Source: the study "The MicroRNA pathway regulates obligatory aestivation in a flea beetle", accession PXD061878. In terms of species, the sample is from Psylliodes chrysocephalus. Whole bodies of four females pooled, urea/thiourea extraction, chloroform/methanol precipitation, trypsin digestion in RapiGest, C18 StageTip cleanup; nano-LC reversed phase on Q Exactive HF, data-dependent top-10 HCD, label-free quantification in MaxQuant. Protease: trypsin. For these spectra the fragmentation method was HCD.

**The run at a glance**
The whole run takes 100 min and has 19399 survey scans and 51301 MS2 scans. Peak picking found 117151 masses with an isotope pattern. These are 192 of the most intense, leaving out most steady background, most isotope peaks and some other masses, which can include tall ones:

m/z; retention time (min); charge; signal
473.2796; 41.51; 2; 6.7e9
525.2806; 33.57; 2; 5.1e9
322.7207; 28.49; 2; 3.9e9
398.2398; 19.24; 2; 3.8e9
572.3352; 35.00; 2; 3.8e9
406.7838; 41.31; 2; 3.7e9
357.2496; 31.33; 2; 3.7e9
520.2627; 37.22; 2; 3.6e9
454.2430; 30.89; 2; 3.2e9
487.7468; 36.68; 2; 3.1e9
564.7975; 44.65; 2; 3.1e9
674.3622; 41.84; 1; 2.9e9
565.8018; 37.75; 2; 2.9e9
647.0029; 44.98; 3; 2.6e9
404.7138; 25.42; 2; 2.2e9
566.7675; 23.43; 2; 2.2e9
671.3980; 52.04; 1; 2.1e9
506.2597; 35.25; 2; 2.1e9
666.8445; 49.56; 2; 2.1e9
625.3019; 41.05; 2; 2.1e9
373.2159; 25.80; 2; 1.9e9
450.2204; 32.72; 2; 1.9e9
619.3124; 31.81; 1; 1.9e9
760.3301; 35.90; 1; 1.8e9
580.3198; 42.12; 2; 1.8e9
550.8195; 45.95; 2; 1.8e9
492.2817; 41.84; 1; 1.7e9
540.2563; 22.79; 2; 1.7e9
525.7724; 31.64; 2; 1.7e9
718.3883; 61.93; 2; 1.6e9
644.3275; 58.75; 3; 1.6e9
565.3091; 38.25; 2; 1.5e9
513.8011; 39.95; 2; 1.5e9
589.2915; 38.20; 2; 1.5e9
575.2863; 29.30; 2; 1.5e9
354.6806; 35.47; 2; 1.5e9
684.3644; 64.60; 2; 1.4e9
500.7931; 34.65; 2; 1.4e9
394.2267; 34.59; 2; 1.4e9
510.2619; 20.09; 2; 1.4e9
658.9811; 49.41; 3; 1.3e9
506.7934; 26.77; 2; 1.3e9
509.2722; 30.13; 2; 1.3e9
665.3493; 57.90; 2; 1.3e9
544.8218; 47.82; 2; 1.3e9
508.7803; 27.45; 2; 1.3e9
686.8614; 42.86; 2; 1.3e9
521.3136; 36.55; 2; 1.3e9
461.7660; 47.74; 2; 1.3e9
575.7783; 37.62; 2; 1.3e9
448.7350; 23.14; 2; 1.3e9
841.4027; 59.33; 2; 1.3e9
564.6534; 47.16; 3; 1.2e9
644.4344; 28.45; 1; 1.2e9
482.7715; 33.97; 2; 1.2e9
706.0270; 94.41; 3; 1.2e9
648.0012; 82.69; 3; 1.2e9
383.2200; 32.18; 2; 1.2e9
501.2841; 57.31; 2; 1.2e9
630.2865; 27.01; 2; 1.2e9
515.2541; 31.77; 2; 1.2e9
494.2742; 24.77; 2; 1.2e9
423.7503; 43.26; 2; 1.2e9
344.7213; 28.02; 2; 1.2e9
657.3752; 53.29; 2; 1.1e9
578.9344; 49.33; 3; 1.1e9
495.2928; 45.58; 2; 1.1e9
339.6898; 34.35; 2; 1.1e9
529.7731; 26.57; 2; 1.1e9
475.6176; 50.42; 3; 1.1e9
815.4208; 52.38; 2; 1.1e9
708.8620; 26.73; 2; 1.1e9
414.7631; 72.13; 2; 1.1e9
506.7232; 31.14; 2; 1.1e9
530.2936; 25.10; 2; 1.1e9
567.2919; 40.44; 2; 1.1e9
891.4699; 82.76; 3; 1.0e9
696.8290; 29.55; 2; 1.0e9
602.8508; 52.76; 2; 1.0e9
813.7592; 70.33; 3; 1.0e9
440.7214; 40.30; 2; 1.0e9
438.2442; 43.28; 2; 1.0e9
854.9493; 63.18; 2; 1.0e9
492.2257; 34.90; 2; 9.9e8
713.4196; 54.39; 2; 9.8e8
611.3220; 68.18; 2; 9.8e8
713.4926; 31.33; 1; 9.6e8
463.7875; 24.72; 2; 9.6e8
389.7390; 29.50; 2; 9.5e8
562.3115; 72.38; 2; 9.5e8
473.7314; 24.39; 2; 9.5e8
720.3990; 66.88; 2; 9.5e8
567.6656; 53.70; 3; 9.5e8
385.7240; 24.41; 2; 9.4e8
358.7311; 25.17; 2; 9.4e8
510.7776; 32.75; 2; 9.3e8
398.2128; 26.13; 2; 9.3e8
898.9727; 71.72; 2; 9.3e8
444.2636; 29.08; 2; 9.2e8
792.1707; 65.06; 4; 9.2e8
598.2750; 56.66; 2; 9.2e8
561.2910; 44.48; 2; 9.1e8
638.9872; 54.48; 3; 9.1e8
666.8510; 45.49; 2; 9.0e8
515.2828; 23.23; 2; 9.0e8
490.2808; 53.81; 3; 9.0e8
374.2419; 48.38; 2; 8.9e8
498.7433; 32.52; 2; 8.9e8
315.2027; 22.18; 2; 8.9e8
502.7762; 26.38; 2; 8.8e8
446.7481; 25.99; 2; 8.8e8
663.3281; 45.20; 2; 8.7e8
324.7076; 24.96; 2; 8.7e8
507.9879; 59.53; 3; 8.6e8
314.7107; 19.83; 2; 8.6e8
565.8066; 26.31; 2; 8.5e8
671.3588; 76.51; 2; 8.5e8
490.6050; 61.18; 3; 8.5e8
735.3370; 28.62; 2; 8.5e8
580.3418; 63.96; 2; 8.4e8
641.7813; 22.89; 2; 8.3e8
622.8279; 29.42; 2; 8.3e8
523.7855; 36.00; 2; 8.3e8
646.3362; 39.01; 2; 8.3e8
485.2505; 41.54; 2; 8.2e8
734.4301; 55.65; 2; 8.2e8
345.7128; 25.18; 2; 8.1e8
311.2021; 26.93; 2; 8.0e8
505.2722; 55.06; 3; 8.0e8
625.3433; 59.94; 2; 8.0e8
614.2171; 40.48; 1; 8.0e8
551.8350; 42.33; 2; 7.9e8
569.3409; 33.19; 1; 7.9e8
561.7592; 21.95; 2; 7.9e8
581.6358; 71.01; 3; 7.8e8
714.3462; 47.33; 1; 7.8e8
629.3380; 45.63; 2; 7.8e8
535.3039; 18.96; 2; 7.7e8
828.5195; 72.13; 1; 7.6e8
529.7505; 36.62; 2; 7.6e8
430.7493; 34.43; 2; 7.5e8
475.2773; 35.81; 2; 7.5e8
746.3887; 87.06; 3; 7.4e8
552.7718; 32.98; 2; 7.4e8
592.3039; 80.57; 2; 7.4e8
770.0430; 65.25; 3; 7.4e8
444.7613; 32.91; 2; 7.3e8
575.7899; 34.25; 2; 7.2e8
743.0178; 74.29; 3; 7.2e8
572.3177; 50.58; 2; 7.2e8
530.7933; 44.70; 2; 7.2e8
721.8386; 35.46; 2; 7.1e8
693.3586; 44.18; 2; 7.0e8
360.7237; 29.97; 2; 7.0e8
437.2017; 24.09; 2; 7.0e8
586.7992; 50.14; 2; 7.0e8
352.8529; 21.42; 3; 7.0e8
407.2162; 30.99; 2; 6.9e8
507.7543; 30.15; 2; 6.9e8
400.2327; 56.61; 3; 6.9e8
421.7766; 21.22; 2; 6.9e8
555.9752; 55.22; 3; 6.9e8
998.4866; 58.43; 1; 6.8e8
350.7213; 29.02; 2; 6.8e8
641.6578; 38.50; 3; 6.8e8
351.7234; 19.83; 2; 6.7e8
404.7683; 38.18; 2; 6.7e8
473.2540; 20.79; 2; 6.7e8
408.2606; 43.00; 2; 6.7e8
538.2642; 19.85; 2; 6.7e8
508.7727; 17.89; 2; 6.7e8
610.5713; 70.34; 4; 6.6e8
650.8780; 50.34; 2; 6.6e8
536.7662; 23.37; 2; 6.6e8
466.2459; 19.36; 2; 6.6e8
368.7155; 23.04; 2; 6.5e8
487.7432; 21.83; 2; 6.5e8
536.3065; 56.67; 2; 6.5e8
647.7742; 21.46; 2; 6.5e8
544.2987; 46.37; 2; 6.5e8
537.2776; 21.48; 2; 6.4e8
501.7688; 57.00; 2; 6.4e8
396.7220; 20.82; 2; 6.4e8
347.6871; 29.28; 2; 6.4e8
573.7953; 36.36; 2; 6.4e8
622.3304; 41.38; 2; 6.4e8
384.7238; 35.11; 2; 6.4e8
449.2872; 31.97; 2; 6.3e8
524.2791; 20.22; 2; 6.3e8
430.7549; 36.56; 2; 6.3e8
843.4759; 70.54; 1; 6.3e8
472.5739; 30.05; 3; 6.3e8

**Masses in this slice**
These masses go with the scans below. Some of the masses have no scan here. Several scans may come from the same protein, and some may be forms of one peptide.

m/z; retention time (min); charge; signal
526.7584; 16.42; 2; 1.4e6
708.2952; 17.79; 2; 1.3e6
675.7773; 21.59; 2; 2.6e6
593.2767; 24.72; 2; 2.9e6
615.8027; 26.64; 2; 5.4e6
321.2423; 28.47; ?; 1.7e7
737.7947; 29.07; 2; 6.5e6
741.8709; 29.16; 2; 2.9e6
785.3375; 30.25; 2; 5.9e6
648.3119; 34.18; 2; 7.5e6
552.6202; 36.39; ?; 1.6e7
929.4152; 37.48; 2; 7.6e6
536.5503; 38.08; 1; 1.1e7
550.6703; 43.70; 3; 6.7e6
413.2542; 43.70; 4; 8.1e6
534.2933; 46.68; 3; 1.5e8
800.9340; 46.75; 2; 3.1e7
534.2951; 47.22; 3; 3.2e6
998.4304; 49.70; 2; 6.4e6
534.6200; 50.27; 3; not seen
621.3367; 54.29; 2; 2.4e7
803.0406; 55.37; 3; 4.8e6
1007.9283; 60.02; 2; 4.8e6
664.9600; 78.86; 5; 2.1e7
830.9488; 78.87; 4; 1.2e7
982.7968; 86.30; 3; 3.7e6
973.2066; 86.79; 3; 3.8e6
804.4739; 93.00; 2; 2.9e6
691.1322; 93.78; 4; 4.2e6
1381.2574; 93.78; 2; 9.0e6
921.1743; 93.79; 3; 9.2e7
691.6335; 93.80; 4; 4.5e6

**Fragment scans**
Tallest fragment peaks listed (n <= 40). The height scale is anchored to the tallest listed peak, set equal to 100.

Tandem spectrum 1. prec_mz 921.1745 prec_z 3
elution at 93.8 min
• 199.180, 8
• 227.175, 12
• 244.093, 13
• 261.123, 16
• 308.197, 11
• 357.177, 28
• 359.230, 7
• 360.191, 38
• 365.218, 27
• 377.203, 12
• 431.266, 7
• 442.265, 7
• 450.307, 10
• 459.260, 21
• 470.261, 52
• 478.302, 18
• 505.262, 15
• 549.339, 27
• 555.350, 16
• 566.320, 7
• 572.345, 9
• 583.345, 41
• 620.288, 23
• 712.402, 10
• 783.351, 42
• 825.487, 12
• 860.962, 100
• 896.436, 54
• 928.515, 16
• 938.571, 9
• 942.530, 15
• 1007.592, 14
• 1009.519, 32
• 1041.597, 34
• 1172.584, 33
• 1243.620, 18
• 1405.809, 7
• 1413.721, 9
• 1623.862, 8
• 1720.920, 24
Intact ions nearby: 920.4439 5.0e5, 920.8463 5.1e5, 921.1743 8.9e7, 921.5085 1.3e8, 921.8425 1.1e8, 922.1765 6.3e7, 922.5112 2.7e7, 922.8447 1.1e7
Fragment ions:
377.203  y3
505.262  y4
620.288  y5
783.351  y6
896.436  y7
1009.519  y8
1172.584  y9
1243.620  y10
1413.721  y12
1623.862  y14
1720.920  y15
860.962  y15^2
227.175  b2
470.261  b4
583.345  b5
942.530  b8
1041.597  b9
1405.809  b13
566.320  b5-NH3
199.180  a2
442.265  a4
555.350  a5
244.093  int DQ
261.123  int PY
308.197  int PPL
357.177  int LDQ
360.191  int PYV
365.218  int PPLG
459.260  int PYVV
478.302  int PPLGL
549.339  int PPLGLA
Suggested sequence: ILDQIPYVVPPLGLAYIIYDQTEK
Reliability: 0.99
Other candidates: n/a
Protein: Cytochrome b-c1 complex subunit 8 (PSYICH_LOCUS4723, A0A9P0G8J7)

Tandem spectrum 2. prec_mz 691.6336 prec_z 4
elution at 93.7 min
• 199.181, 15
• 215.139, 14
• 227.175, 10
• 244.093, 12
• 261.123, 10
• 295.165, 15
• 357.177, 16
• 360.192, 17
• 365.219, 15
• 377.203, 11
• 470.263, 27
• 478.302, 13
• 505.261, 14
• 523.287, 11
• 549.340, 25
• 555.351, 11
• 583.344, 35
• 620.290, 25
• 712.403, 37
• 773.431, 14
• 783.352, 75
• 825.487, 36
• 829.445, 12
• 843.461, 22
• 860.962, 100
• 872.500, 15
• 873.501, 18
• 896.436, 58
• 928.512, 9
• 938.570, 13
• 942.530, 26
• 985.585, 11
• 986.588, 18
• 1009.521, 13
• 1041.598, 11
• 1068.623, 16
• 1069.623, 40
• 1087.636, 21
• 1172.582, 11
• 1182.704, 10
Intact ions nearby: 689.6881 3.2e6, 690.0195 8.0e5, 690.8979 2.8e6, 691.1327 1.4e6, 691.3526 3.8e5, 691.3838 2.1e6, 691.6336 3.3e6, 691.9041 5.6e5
Fragment ions:
377.203  y3
505.261  y4
620.290  y5
783.352  y6
896.436  y7
1009.521  y8
1172.582  y9
860.962  y15^2
227.175  b2
470.263  b4
583.344  b5
843.461  b7
942.530  b8
1041.598  b9
199.181  a2
555.351  a5
244.093  int DQ
261.123  int PY
357.177  int LDQ
360.192  int PYV
365.219  int PPLG
478.302  int PPLGL
549.340  int PPLGLA
Suggested sequence: ILDQIPYVVPPLGLAYIIYDQTEK with an M+2 precursor
Reliability: 0.99
Other candidates: n/a
Protein: Cytochrome b-c1 complex subunit 8 (PSYICH_LOCUS4723, A0A9P0G8J7)

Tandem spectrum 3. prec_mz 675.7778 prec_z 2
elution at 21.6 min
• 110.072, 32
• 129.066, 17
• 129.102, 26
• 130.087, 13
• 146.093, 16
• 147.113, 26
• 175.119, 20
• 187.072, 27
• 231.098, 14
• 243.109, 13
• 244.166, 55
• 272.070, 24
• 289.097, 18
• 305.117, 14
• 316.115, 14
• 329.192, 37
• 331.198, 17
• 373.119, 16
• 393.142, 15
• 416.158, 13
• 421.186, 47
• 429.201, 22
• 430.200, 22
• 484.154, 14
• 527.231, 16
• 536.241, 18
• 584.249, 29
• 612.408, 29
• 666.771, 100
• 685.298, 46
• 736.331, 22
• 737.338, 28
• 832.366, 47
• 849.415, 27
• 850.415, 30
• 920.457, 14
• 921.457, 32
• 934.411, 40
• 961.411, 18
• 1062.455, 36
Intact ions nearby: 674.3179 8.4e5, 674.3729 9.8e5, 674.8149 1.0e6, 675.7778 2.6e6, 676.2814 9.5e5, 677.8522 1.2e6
Fragment ions:
147.113  y1
421.186  y4
584.249  y5
685.298  y6
832.366  y7
961.411  y8
1062.455  y9
289.097  b2
129.102  y1-H2O
130.087  y1-NH3
272.070  b2-NH3
373.119  b3-NH3
666.771  precursor-H2O^2
Suggested sequence: QC[Carbamidomethyl]TEFTYGGC[Carbamidomethyl]K
Reliability: 0.99
Other candidates: n/a
Protein: Papilin (PSYICH_LOCUS11658, A0A9P0D704)

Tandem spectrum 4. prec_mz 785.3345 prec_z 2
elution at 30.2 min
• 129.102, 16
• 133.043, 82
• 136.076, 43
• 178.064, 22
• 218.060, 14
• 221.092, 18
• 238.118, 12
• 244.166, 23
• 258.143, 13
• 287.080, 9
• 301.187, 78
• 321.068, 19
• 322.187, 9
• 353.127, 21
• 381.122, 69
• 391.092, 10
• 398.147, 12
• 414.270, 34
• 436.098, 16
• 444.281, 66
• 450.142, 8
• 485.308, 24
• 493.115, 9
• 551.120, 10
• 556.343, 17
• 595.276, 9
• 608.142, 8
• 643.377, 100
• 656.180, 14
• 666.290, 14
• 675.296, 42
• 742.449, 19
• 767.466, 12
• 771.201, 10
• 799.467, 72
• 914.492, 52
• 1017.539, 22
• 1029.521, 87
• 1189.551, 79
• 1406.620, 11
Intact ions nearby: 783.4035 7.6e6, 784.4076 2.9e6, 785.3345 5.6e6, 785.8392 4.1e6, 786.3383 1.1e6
Fragment ions:
244.166  y2
301.187  y3
414.270  y4
485.308  y5
556.343  y6
643.377  y7
742.449  y8
799.467  y9
914.492  y10
1029.521  y11
1189.551  y12
595.276  y12^2
675.296  y13^2
221.092  b2
381.122  b3
656.180  b5
771.201  b6
129.102  y1-H2O
666.290  y13-H2O^2
353.127  a3
218.060  int GC[Carbamidomethyl]
258.143  int VSA
321.068  int C[Carbamidomethyl]C[Carbamidomethyl]
391.092  int C[Carbamidomethyl]DD
436.098  int C[Carbamidomethyl]C[Carbamidomethyl]D
493.115  int GC[Carbamidomethyl]C[Carbamidomethyl]D
551.120  int C[Carbamidomethyl]C[Carbamidomethyl]DD
133.043  immonium C(cam)
136.076  immonium Y
Suggested sequence: YGC[Carbamidomethyl]C[Carbamidomethyl]DDGVSAALGPK
Reliability: 0.99
Other candidates: n/a
Protein: Papilin (PSYICH_LOCUS11658, A0A9P0D704)

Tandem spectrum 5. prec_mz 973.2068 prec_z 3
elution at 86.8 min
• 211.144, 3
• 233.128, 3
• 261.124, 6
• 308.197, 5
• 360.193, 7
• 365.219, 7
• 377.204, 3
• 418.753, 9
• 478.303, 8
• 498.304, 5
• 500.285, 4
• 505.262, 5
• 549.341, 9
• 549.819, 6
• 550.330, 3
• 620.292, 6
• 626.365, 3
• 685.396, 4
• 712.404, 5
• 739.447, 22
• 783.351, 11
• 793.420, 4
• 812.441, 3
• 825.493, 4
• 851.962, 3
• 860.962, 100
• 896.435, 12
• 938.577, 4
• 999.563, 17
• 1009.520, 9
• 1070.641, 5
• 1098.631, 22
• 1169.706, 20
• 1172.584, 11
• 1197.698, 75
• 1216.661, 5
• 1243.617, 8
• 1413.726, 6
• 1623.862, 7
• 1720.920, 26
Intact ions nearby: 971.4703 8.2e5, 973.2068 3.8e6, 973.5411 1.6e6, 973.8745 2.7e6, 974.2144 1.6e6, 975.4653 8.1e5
Against scan 1, the neutral mass is about 156.10 Da heavier. The peaks in common include scan 1's y7, y8, y9, y10, y12, y14, y15 and y15^2. Shifted by that mass: scan 1's b4 to 626.365 (b5 here), b5 to 739.447 (b6 here), b8 to 1098.631 (b9 here), b9 to 1197.698 (b10 here).
Fragment ions:
377.204  y3
505.262  y4
620.292  y5
783.351  y6
896.435  y7
1009.520  y8
1172.584  y9
1243.617  y10
1413.726  y12
1623.862  y14
812.441  y14^2
1720.920  y15
860.962  y15^2
498.304  b4
626.365  b5
739.447  b6
418.753  b7^2
999.563  b8
500.285  b8^2
1098.631  b9
549.819  b9^2
1197.698  b10
851.962  y15-H2O^2
1070.641  a9
1169.706  a10
211.144  int IP
233.128  int PY-CO
261.124  int PY
308.197  int PPL
360.193  int PYV
365.219  int PPLG
478.303  int PPLGL
549.341  int PPLGLA
Suggested sequence: RILDQIPYVVPPLGLAYIIYDQTEK
Reliability: 0.99
Other candidates: n/a
Protein: Cytochrome b-c1 complex subunit 8 (PSYICH_LOCUS4723, A0A9P0G8J7)

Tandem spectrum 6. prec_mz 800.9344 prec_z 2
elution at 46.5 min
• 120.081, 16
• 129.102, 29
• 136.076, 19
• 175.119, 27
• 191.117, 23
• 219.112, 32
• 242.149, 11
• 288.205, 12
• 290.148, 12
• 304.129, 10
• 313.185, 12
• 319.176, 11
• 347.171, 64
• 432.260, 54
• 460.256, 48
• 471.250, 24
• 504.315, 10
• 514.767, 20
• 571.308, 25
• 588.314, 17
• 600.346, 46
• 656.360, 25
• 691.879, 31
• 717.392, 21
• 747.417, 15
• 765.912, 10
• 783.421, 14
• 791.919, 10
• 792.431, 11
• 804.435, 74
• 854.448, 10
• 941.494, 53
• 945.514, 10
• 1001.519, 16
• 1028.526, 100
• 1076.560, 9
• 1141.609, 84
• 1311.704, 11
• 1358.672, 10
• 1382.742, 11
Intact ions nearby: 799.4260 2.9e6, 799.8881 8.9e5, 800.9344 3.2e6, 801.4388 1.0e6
Fragment ions:
175.119  y1
288.205  y2
600.346  y5
747.417  y6
804.435  y7
941.494  y8
471.250  y8^2
1028.526  y9
514.767  y9^2
1141.609  y10
571.308  y10^2
1311.704  y12
656.360  y12^2
1382.742  y13
691.879  y13^2
219.112  b2
290.148  b3
347.171  b4
460.256  b5
854.448  b9
1001.519  b10
191.117  a2
319.176  a4
432.260  a5
242.149  int AGI
120.081  immonium F
Suggested sequence: AFAGIISHGFPNTLR
Reliability: 0.99
Other candidates: n/a
Protein: Cytochrome b-c1 complex subunit 8 (PSYICH_LOCUS4723, A0A9P0G8J7)

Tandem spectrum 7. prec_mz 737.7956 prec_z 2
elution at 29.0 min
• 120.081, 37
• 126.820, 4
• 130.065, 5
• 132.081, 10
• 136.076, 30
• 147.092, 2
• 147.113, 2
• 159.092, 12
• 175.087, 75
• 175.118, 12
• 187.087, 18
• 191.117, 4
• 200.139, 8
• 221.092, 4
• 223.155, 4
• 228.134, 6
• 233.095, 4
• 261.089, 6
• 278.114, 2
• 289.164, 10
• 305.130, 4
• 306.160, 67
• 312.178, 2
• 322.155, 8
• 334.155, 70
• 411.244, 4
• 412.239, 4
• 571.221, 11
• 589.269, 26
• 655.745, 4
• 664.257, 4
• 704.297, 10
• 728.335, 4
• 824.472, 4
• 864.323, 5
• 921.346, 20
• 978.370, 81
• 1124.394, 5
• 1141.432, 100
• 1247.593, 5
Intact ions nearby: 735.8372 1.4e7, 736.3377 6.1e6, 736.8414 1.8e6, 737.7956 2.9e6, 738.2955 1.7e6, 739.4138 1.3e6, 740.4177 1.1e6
Fragment ions:
175.118  y1
289.164  y2
589.269  y5
704.297  y6
864.323  y7
921.346  y8
978.370  y9
1141.432  y10
571.221  y10^2
664.257  y11^2
334.155  b2
1124.394  y10-NH3
655.745  y11-NH3^2
306.160  a2
221.092  int YG
278.114  int YGG
120.081  immonium F
136.076  immonium Y
159.092  immonium W
Suggested sequence: FWYGGC[Carbamidomethyl]DGNENR
Reliability: 0.99
Other candidates: n/a
Protein: Papilin (PSYICH_LOCUS11658, A0A9P0D704)

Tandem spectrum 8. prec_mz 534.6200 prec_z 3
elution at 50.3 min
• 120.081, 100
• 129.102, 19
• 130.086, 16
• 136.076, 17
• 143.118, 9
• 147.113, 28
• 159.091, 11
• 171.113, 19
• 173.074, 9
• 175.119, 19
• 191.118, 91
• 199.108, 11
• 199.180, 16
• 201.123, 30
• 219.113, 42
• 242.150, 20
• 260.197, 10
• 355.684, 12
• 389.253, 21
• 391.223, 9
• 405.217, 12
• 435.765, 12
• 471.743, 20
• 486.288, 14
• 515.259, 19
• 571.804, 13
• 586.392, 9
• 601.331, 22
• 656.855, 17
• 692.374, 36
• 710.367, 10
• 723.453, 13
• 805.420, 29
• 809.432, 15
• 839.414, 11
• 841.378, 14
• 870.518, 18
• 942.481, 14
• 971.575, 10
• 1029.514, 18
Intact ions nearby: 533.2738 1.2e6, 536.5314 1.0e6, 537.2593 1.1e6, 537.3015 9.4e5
Relative to scan 6, the neutral mass is about 0.98 Da heavier. Shared peaks include scan 6's b2 and y1. Moved by the same mass, divided by the ion's charge: that scan's y5 to 601.331, y7 to 805.420, y8 to 942.481, y8^2 to 471.743, y9 to 1029.514.
Fragment ions:
175.119  y1
389.253  y3
601.331  y5
805.420  y7
942.481  y8
471.743  y8^2
1029.514  y9
515.259  y9^2
571.804  y10^2
656.855  y12^2
692.374  y13^2
219.113  b2
191.118  a2
143.118  int GI-CO
171.113  int GI
201.123  int IS
242.150  int AGI
120.081  immonium F
Suggested sequence: AFAGIISHGFPN[Deamidated]TLR
Reliability: 0.98
Other candidates: n/a
Protein: Cytochrome b-c1 complex subunit 8 (PSYICH_LOCUS4723, A0A9P0G8J7)

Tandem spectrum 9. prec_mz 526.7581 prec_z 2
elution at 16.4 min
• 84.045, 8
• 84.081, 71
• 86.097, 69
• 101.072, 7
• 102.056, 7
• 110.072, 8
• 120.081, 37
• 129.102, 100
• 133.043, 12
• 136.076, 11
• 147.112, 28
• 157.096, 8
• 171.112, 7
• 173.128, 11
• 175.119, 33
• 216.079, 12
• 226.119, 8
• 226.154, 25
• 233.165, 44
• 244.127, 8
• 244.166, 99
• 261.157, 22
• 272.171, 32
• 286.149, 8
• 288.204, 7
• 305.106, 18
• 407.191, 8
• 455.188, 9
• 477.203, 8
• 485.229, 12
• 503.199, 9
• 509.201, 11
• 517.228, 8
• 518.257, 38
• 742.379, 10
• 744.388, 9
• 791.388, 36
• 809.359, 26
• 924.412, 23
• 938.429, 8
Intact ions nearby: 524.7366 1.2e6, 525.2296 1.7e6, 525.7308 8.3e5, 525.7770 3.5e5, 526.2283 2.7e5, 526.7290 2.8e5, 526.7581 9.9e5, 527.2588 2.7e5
Fragment ions:
147.112  y1
244.166  y2
924.412  y7
244.127  b2
407.191  b3
809.359  b6
129.102  y1-H2O
226.154  y2-H2O
791.388  y6-H2O
226.119  b2-H2O
84.045  immonium E-H2O
84.081  immonium K-NH3
86.097  immonium L/I
102.056  immonium E
133.043  immonium C(cam)
136.076  immonium Y
Suggested sequence: KDYC[Carbamidomethyl]LEPK
Reliability: 0.75
Other candidates: n/a
Protein: Papilin (PSYICH_LOCUS11658, A0A9P0D704), if the peptide is right

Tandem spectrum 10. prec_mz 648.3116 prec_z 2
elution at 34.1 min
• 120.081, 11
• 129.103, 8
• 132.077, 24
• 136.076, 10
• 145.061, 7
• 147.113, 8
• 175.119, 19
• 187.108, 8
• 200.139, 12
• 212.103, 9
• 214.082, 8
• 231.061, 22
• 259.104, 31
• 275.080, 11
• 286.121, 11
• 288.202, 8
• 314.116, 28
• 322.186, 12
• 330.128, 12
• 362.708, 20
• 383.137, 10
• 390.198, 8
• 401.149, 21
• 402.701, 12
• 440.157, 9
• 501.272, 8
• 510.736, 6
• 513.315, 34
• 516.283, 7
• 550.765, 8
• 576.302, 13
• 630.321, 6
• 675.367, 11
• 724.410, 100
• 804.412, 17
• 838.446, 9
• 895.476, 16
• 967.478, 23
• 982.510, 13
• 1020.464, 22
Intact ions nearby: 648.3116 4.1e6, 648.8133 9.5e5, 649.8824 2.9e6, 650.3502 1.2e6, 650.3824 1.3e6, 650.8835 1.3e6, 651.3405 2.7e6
Fragment ions:
175.119  y1
288.202  y2
513.315  y4
724.410  y6
362.708  y6^2
838.446  y7
895.476  y8
982.510  y9
314.116  b3
401.149  b4
383.137  b4-H2O
440.157  b5-H2O
286.121  a3
145.061  int SG
187.108  int VS
212.103  int NP
259.104  int SGN
Suggested sequence: C[Pyro-carbamidomethyl]AVSGNPNPQIR
Reliability: 0.70
Other candidates: n/a
Protein: Papilin (PSYICH_LOCUS11658, A0A9P0D704), if the peptide is right

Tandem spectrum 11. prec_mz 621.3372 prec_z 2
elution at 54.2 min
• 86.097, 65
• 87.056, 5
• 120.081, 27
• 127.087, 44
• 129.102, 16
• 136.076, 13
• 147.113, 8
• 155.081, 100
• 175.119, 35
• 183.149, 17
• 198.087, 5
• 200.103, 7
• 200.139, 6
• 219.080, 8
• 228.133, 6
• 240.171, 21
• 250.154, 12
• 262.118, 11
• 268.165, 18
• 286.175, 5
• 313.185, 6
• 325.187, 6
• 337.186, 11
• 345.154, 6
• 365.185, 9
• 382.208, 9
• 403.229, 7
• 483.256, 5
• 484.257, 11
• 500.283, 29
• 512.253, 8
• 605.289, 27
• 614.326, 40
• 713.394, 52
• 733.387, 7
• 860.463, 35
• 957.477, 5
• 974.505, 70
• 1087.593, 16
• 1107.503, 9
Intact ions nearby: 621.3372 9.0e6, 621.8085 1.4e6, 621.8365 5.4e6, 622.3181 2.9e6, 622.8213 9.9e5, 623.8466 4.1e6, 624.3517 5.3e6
Fragment ions:
175.119  y1
403.229  y3
500.283  y4
614.326  y5
713.394  y6
860.463  y7
974.505  y8
1087.593  y9
155.081  b2
268.165  b3
382.208  b4
483.256  y4-NH3
957.477  y8-NH3
250.154  b3-H2O
365.185  b4-NH3
512.253  b5-NH3
127.087  a2
240.171  a3
200.139  int IN-CO
228.133  int IN
262.118  int NF
325.187  int PIN
86.097  immonium L/I
87.056  immonium N
120.081  immonium F
Suggested sequence: GPINFVNPLDR
Reliability: 0.99
Other candidates: n/a
Protein: Papilin (PSYICH_LOCUS11658, A0A9P0D704)

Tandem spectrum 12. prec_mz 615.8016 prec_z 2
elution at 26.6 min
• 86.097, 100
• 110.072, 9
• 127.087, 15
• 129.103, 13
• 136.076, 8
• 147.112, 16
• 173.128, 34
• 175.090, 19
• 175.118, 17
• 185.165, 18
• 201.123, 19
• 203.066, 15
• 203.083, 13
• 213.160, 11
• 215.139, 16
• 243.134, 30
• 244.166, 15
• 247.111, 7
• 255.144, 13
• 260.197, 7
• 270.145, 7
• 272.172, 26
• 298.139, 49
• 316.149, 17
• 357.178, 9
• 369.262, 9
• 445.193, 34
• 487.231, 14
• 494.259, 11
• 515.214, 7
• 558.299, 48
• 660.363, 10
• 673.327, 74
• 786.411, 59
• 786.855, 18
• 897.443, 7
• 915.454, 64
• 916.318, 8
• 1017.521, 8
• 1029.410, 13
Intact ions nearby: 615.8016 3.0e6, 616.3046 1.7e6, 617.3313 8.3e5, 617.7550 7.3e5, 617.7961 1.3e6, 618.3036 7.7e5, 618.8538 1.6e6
Fragment ions:
175.118  y1
272.172  y2
558.299  y5
673.327  y6
786.411  y7
915.454  y8
203.066  b2
316.149  b3
445.193  b4
255.144  y2-NH3
897.443  y8-H2O
298.139  b3-H2O
173.128  int SI-CO
201.123  int SI
215.139  int IE-CO
243.134  int IE
86.097  immonium L/I
Suggested sequence: DSIEIDGTQPR
Reliability: 0.99
Other candidates: n/a
Protein: Papilin (PSYICH_LOCUS11658, A0A9P0D704)

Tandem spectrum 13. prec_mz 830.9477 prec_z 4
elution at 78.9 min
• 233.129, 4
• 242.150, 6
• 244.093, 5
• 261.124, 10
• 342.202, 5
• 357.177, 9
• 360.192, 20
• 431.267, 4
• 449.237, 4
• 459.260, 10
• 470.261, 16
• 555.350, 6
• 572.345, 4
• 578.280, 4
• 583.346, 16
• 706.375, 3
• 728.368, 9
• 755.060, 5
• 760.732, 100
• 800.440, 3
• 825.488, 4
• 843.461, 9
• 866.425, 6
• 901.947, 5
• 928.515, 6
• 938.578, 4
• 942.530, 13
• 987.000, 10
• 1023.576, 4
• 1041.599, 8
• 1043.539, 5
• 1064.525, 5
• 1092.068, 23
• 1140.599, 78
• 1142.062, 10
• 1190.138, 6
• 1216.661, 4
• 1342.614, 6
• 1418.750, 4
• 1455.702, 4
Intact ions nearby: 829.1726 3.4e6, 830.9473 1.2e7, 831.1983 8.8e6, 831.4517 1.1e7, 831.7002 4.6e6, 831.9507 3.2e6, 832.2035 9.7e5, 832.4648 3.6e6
Against scan 1, the neutral mass is about 559.26 Da heavier. The peaks in common include that scan's b4, b5, b8 and b9. Shifted by that mass, divided by the ion's charge: that scan's y4 to 1064.525 (y8 here), y6 to 1342.614 (y10 here), y7 to 1455.702 (y11 here), y15^2 to 1140.599 (y19^2 here).
Fragment ions:
449.237  y3
578.280  y4
706.375  y5
1064.525  y8
1342.614  y10
1455.702  y11
866.425  y13^2
901.947  y14^2
987.000  y16^2
1043.539  y17^2
1092.068  y18^2
1140.599  y19^2
760.732  y19^3
1190.138  y20^2
342.202  b3
470.261  b4
583.346  b5
843.461  b7
942.530  b8
1041.599  b9
555.350  a5
233.129  int PY-CO
242.150  int QI
244.093  int DQ
261.124  int PY
357.177  int LDQ
360.192  int PYV
459.260  int PYVV
Suggested sequence: ILDQIPYVVPPLGLAYIIYDQTEKEHHR
Reliability: 0.99
Other candidates: n/a
Protein: Cytochrome b-c1 complex subunit 8 (PSYICH_LOCUS4723, A0A9P0G8J7)

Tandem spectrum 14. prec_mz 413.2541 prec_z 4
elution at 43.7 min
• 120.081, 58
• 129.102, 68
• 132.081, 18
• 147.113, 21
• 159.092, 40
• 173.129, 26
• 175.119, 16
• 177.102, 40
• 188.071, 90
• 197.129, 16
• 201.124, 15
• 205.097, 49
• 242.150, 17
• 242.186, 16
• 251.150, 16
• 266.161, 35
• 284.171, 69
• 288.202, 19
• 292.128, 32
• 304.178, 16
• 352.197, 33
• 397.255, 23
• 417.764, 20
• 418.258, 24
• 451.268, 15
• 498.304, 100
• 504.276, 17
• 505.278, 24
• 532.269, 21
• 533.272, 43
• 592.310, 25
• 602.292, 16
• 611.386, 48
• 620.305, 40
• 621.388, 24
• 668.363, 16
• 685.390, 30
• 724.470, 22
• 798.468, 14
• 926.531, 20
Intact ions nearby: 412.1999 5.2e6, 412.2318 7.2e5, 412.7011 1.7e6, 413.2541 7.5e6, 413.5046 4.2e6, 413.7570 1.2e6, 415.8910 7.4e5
Fragment ions:
147.113  y1
284.171  y2
397.255  y3
498.304  y4
611.386  y5
724.470  y6
242.186  b2
685.390  b6
798.468  b7
926.531  b8
129.102  y1-H2O
266.161  y2-H2O
417.764  y7-H2O^2
418.258  y7-NH3^2
668.363  b6-NH3
352.197  int TLH
Suggested sequence: IKLDQSLQIITLHK
Reliability: 0.99
Other candidates: n/a
Protein: Papilin (PSYICH_LOCUS11658, A0A9P0D704)

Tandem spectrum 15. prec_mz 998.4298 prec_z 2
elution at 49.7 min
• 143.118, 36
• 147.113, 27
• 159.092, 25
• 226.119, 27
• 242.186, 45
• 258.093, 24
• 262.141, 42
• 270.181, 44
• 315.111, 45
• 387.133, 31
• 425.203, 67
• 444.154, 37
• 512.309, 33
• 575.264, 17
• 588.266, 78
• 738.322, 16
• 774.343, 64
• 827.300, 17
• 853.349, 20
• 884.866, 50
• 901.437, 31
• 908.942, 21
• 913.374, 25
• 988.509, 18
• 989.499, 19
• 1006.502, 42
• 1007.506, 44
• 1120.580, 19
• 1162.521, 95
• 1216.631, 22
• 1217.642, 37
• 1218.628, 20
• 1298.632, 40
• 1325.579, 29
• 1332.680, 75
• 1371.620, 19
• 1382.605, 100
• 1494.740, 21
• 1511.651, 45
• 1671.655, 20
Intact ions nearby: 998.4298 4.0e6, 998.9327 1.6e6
Fragment ions:
147.113  y1
262.141  y2
425.203  y3
588.266  y4
774.343  y5
1162.521  y8
1325.579  y9
1382.605  y10
1511.651  y11
1671.655  y12
884.866  y13^2
913.374  y14^2
143.118  a2
226.119  int PQ
315.111  int GPC[Carbamidomethyl]
387.133  int PC[Carbamidomethyl]E
444.154  int GPC[Carbamidomethyl]E
575.264  int YPQW
738.322  int PQWYY
853.349  int PQWYYD
159.092  immonium W
Suggested sequence: VAGPC[Carbamidomethyl]EGYYPQWYYDK
Reliability: 0.99
Other candidates: n/a
Protein: Papilin (PSYICH_LOCUS11658, A0A9P0D704)

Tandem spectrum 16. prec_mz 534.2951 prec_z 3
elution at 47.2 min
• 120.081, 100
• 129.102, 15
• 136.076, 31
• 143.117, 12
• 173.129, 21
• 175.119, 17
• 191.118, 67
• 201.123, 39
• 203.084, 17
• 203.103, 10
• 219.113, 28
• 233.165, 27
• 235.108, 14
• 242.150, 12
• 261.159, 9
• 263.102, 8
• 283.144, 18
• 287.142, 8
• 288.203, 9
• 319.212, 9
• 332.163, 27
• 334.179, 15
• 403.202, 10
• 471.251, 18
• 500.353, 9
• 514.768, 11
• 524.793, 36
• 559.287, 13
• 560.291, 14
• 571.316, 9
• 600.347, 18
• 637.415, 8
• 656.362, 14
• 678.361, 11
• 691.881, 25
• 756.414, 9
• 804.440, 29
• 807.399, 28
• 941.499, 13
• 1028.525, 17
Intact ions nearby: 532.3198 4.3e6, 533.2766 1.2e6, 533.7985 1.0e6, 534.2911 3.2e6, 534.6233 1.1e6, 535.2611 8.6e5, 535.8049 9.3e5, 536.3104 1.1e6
Same neutral mass as scan 6, in a different charge state. Shared peaks include that scan's y5, y7, y8, y8^2, y9, y9^2, y12^2 and y13^2.
Fragment ions:
175.119  y1
288.203  y2
600.347  y5
804.440  y7
941.499  y8
471.251  y8^2
1028.525  y9
514.768  y9^2
656.362  y12^2
691.881  y13^2
219.113  b2
756.414  y14-H2O^2
191.118  a2
173.129  int IS-CO
201.123  int IS
242.150  int AGI
120.081  immonium F
Suggested sequence: AFAGIISHGFPNTLR
Reliability: 0.90
Other candidates: n/a
Protein: Cytochrome b-c1 complex subunit 8 (PSYICH_LOCUS4723, A0A9P0G8J7)

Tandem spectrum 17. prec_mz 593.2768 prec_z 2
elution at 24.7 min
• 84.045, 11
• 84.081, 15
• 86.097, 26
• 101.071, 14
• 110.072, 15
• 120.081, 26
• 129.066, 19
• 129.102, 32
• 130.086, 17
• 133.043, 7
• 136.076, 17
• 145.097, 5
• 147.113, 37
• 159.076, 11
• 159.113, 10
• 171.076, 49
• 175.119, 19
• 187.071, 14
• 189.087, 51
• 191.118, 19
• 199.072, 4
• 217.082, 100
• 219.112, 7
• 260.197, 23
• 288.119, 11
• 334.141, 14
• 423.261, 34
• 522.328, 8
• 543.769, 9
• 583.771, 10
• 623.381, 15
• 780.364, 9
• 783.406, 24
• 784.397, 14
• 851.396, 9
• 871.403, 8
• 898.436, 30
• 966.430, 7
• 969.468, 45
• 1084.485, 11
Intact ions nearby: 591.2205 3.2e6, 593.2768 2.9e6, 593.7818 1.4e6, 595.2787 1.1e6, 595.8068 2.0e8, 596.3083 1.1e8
Fragment ions:
147.113  y1
260.197  y2
423.261  y3
522.328  y4
623.381  y5
783.406  y6
898.436  y7
969.468  y8
217.082  b2
288.119  b3
129.102  y1-H2O
130.086  y1-NH3
199.072  b2-H2O
189.087  a2
159.076  int DA-CO
187.071  int DA
84.081  immonium K-NH3
86.097  immonium L/I
133.043  immonium C(cam)
136.076  immonium Y
Suggested sequence: TDADC[Carbamidomethyl]TVYLK
Reliability: 0.99
Other candidates: n/a
Protein: Papilin (PSYICH_LOCUS11658, A0A9P0D704)

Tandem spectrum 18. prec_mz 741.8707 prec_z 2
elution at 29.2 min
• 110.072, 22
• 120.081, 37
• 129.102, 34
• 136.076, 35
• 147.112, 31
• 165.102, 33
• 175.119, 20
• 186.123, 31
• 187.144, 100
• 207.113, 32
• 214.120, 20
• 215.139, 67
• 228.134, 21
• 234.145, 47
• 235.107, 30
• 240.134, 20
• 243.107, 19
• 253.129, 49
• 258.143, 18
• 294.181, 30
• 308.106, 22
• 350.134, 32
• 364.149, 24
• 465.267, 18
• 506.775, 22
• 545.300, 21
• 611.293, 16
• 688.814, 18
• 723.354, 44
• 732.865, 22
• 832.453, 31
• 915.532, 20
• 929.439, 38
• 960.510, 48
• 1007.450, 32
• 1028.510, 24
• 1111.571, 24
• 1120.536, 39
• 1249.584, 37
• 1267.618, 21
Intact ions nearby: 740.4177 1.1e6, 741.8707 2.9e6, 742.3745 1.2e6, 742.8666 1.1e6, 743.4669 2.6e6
Fragment ions:
147.112  y1
545.300  y5
832.453  y8
960.510  y10
1120.536  y11
1267.618  y12
215.139  b2
129.102  y1-H2O
258.143  y2-NH3
1249.584  y12-H2O
187.144  a2
732.865  precursor-NH3^2
120.081  immonium F
Suggested sequence: TIFC[Carbamidomethyl]GASTVNGVQK with an M+1 precursor
Reliability: 0.85
Other candidates: n/a
Protein: Papilin (PSYICH_LOCUS11658, A0A9P0D704)

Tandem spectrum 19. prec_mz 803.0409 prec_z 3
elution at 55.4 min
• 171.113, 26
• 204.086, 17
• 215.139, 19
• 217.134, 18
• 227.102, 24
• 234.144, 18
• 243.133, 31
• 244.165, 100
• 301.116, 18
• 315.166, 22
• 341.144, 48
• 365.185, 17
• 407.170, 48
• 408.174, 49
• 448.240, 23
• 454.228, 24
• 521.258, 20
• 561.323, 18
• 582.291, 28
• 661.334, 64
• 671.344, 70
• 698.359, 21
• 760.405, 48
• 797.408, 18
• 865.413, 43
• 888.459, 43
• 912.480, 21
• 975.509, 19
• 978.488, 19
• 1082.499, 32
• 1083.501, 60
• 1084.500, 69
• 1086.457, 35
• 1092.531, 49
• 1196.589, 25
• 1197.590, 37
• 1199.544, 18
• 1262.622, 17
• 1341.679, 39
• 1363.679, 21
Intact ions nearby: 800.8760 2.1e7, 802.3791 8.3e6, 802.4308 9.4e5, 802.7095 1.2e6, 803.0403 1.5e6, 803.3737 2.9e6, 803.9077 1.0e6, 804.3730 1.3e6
Fragment ions:
244.165  y2
661.334  y6
760.405  y7
888.459  y8
1341.679  y12
671.344  y12^2
301.116  b3
341.144  int PEN
454.228  int IPEN
582.291  int PENLQ
Suggested sequence: GENFEGC[Carbamidomethyl]ASIPENLQVGC[Carbamidomethyl]SIPK with an M+1 precursor
Reliability: 0.90
Other candidates: n/a
Protein: Papilin (PSYICH_LOCUS11658, A0A9P0D704)

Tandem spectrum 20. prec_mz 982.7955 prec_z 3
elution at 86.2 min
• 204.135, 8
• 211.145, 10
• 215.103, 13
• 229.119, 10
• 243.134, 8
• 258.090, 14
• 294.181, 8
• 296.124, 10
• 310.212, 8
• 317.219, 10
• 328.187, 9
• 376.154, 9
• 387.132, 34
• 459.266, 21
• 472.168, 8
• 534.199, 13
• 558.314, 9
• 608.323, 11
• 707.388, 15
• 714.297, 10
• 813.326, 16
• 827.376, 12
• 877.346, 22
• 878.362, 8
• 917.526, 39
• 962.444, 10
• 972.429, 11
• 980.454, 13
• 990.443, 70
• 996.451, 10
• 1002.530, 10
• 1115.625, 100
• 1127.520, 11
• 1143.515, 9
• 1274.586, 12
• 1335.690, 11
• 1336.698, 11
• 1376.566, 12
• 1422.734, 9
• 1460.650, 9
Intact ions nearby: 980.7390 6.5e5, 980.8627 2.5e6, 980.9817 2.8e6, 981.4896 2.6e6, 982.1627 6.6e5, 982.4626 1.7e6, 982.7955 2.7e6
Fragment ions:
294.181  y2
608.323  y4
707.388  y5
917.526  y7
459.266  y7^2
1115.625  y9
558.314  y9^2
1422.734  y12
376.154  b3
990.443  b9
1376.566  b12
972.429  b9-H2O
962.444  a9
211.145  int IP
229.119  int DI
243.134  int IE
258.090  int PC[Carbamidomethyl]
310.212  int PIV
387.132  int PC[Carbamidomethyl]E
472.168  int PDGSD
534.199  int PC[Carbamidomethyl]EF
Suggested sequence: YPDGSDIEIPC[Carbamidomethyl]EFSGYPTPIVQWFK with an M+1 precursor
Reliability: 0.90
Other candidates: n/a
Protein: Papilin (PSYICH_LOCUS11658, A0A9P0D704)

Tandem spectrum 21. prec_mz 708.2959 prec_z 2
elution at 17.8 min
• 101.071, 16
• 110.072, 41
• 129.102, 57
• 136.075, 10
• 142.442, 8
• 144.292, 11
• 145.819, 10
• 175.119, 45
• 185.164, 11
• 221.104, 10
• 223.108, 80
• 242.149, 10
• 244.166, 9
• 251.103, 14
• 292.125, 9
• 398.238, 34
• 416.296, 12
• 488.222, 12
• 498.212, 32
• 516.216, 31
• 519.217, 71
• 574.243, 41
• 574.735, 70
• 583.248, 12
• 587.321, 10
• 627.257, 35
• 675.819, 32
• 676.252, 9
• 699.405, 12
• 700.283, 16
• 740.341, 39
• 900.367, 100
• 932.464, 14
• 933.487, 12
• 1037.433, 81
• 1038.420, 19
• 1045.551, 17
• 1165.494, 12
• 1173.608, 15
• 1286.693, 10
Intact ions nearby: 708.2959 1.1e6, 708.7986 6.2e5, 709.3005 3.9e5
Fragment ions:
175.119  y1
498.212  y3
627.257  y4
740.341  y5
900.367  y6
1037.433  y7
519.217  y7^2
1165.494  y8
583.248  y8^2
251.103  b2
516.216  b4
676.252  b5
574.243  y8-H2O^2
574.735  y8-NH3^2
223.108  a2
488.222  a4
101.071  immonium Q
110.072  immonium H
136.075  immonium Y
Suggested sequence: SYQHC[Carbamidomethyl]IEYC[Carbamidomethyl]R
Reliability: 0.99
Other candidates: n/a
Protein: Papilin (PSYICH_LOCUS11658, A0A9P0D704)

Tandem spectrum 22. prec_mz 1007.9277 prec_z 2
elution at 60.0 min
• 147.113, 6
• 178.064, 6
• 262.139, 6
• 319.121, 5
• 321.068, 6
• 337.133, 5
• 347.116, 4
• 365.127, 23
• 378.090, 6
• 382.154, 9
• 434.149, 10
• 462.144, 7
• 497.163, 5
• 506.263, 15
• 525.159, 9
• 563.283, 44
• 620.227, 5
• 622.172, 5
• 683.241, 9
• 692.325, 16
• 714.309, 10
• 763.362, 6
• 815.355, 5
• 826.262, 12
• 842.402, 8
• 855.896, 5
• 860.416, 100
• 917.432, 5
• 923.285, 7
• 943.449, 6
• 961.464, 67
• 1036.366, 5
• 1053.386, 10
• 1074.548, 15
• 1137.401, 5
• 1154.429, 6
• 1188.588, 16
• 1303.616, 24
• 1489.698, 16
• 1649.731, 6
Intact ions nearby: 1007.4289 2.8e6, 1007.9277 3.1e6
Fragment ions:
147.113  y1
262.139  y2
506.263  y4
563.283  y5
692.325  y6
763.362  y7
860.416  y8
961.464  y9
1074.548  y10
1188.588  y11
1303.616  y12
1489.698  y13
1649.731  y14
365.127  b3
525.159  b4
826.262  b6
1053.386  b8
1154.429  b9
842.402  y8-H2O
943.449  y9-H2O
347.116  b3-H2O
923.285  b7-NH3
1036.366  b8-NH3
1137.401  b9-NH3
337.133  a3
497.163  a4
321.068  int C[Carbamidomethyl]C[Carbamidomethyl]
378.090  int GC[Carbamidomethyl]C[Carbamidomethyl]
462.144  int C[Carbamidomethyl]WD
622.172  int C[Carbamidomethyl]C[Carbamidomethyl]WD
Suggested sequence: FGC[Carbamidomethyl]C[Carbamidomethyl]WDNITPAEGPFDK with an M+1 precursor
Reliability: 0.99
Other candidates: n/a
Protein: Papilin (PSYICH_LOCUS11658, A0A9P0D704)

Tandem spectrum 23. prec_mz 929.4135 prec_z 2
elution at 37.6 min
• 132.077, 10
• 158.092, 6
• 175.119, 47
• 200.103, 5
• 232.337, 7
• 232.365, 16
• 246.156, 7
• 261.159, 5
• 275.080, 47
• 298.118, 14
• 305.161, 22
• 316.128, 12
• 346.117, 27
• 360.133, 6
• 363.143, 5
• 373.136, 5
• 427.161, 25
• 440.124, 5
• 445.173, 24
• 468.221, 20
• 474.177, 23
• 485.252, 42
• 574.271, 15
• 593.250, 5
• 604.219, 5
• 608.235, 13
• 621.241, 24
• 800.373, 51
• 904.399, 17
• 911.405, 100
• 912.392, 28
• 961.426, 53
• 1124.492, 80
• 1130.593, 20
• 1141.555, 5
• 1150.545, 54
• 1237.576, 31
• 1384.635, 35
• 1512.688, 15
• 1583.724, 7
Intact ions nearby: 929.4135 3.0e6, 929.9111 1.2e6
Fragment ions:
175.119  y1
574.271  y5
904.399  y8
961.426  y9
1124.492  y10
1237.576  y11
1384.635  y12
1512.688  y13
1583.724  y14
275.080  b2
346.117  b3
474.177  b4
621.241  b5
158.092  y1-NH3
604.219  b5-NH3
593.250  a5
200.103  int AQ
261.159  int FI
360.133  int C[Carbamidomethyl]AQ
Suggested sequence: NC[Carbamidomethyl]AQFIYGGC[Carbamidomethyl]LGNNNR
Reliability: 0.99
Other candidates: n/a
Protein: Papilin (PSYICH_LOCUS11658, A0A9P0D704)

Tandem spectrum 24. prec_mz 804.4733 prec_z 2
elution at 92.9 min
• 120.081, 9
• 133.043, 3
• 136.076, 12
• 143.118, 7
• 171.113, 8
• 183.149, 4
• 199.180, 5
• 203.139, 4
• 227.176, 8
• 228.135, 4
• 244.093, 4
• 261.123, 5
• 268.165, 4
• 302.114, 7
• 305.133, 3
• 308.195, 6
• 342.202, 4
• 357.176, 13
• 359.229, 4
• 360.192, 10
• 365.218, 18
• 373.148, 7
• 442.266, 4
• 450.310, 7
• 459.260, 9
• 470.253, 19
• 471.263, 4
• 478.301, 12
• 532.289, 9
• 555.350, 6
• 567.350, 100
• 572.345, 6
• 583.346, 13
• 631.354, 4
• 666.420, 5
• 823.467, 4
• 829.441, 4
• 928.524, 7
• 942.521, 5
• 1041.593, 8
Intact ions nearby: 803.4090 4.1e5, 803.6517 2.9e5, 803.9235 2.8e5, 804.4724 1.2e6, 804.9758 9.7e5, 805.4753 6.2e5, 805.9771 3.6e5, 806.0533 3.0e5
Compared with scan 1, this peptide measures about 1153.57 Da lighter. The peaks in common include scan 1's b2, b5, b8 and b9. Shifted by that mass: scan 1's y15 to 567.350 (y6 here).
Fragment ions:
203.139  y2
567.350  y6
666.420  y7
227.176  b2
342.202  b3
583.346  b5
942.521  b8
1041.593  b9
199.180  a2
555.350  a5
143.118  int LG-CO
171.113  int LG
244.093  int DQ
261.123  int PY
268.165  int PLG
308.195  int PPL
357.176  int LDQ
360.192  int PYV
365.218  int PPLG
459.260  int PYVV
478.301  int PPLGL
136.076  immonium Y
Suggested sequence: ILDQIPYVVPPLGLA
Reliability: 0.99
Other candidates: n/a
Protein: Cytochrome b-c1 complex subunit 8 (PSYICH_LOCUS4723, A0A9P0G8J7)

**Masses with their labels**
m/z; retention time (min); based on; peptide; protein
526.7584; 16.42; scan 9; KDYC[Carbamidomethyl]LEPK (uncertain); Papilin (A0A9P0D704), if the peptide is right
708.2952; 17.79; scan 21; SYQHC[Carbamidomethyl]IEYC[Carbamidomethyl]R; Papilin (A0A9P0D704)
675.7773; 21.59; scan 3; QC[Carbamidomethyl]TEFTYGGC[Carbamidomethyl]K; Papilin (A0A9P0D704)
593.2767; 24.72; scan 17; TDADC[Carbamidomethyl]TVYLK; Papilin (A0A9P0D704)
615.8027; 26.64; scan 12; DSIEIDGTQPR; Papilin (A0A9P0D704)
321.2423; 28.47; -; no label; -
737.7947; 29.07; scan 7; FWYGGC[Carbamidomethyl]DGNENR; Papilin (A0A9P0D704)
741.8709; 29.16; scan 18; TIFC[Carbamidomethyl]GASTVNGVQK with an M+1 precursor; Papilin (A0A9P0D704)
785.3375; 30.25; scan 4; YGC[Carbamidomethyl]C[Carbamidomethyl]DDGVSAALGPK; Papilin (A0A9P0D704)
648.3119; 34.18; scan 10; C[Pyro-carbamidomethyl]AVSGNPNPQIR (uncertain); Papilin (A0A9P0D704), if the peptide is right
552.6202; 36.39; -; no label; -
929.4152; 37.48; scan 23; NC[Carbamidomethyl]AQFIYGGC[Carbamidomethyl]LGNNNR; Papilin (A0A9P0D704)
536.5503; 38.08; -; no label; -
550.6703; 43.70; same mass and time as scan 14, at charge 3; IKLDQSLQIITLHK; Papilin (A0A9P0D704)
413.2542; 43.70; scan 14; IKLDQSLQIITLHK; Papilin (A0A9P0D704)
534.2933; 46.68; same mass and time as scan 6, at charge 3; AFAGIISHGFPNTLR; Cytochrome b-c1 complex subunit 8 (A0A9P0G8J7)
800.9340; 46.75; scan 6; AFAGIISHGFPNTLR; Cytochrome b-c1 complex subunit 8 (A0A9P0G8J7)
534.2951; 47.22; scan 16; AFAGIISHGFPNTLR; Cytochrome b-c1 complex subunit 8 (A0A9P0G8J7)
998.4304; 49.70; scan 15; VAGPC[Carbamidomethyl]EGYYPQWYYDK; Papilin (A0A9P0D704)
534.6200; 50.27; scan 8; AFAGIISHGFPN[Deamidated]TLR; Cytochrome b-c1 complex subunit 8 (A0A9P0G8J7)
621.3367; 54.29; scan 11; GPINFVNPLDR; Papilin (A0A9P0D704)
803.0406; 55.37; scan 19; GENFEGC[Carbamidomethyl]ASIPENLQVGC[Carbamidomethyl]SIPK with an M+1 precursor; Papilin (A0A9P0D704)
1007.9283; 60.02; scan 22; FGC[Carbamidomethyl]C[Carbamidomethyl]WDNITPAEGPFDK with an M+1 precursor; Papilin (A0A9P0D704)
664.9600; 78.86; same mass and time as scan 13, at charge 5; ILDQIPYVVPPLGLAYIIYDQTEKEHHR; Cytochrome b-c1 complex subunit 8 (A0A9P0G8J7)
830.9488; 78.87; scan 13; ILDQIPYVVPPLGLAYIIYDQTEKEHHR; Cytochrome b-c1 complex subunit 8 (A0A9P0G8J7)
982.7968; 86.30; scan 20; YPDGSDIEIPC[Carbamidomethyl]EFSGYPTPIVQWFK with an M+1 precursor; Papilin (A0A9P0D704)
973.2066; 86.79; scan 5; RILDQIPYVVPPLGLAYIIYDQTEK; Cytochrome b-c1 complex subunit 8 (A0A9P0G8J7)
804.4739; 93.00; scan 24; ILDQIPYVVPPLGLA; Cytochrome b-c1 complex subunit 8 (A0A9P0G8J7)
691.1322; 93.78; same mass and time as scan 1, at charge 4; ILDQIPYVVPPLGLAYIIYDQTEK; Cytochrome b-c1 complex subunit 8 (A0A9P0G8J7)
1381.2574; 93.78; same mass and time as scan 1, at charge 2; ILDQIPYVVPPLGLAYIIYDQTEK; Cytochrome b-c1 complex subunit 8 (A0A9P0G8J7)
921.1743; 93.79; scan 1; ILDQIPYVVPPLGLAYIIYDQTEK; Cytochrome b-c1 complex subunit 8 (A0A9P0G8J7)
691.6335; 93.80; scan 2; ILDQIPYVVPPLGLAYIIYDQTEK with an M+2 precursor; Cytochrome b-c1 complex subunit 8 (A0A9P0G8J7)

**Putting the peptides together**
- Scans 1, 2, 5, 6, 8, 13, 16 and 24: 5 peptides of Cytochrome b-c1 complex subunit 8 (PSYICH_LOCUS4723, A0A9P0G8J7). These scans cover residues 26-69 of its 82 residues.
- Scans 3, 4, 7, 11, 12, 14, 15, 17, 18, 19, 20, 21, 22 and 23: 14 peptides of Papilin (PSYICH_LOCUS11658, A0A9P0D704). These scans cover residues 642-655, 1301-1317, 1330-1344, 1635-1656, 1680-1691, 1716-1731, 1735-1750, 1794-1804, 2267-2276, 2387-2396, 2474-2484, 2487-2500, 2627-2637 and 2722-2746 of its 2867 residues. Scans 9 and 10 may belong here too.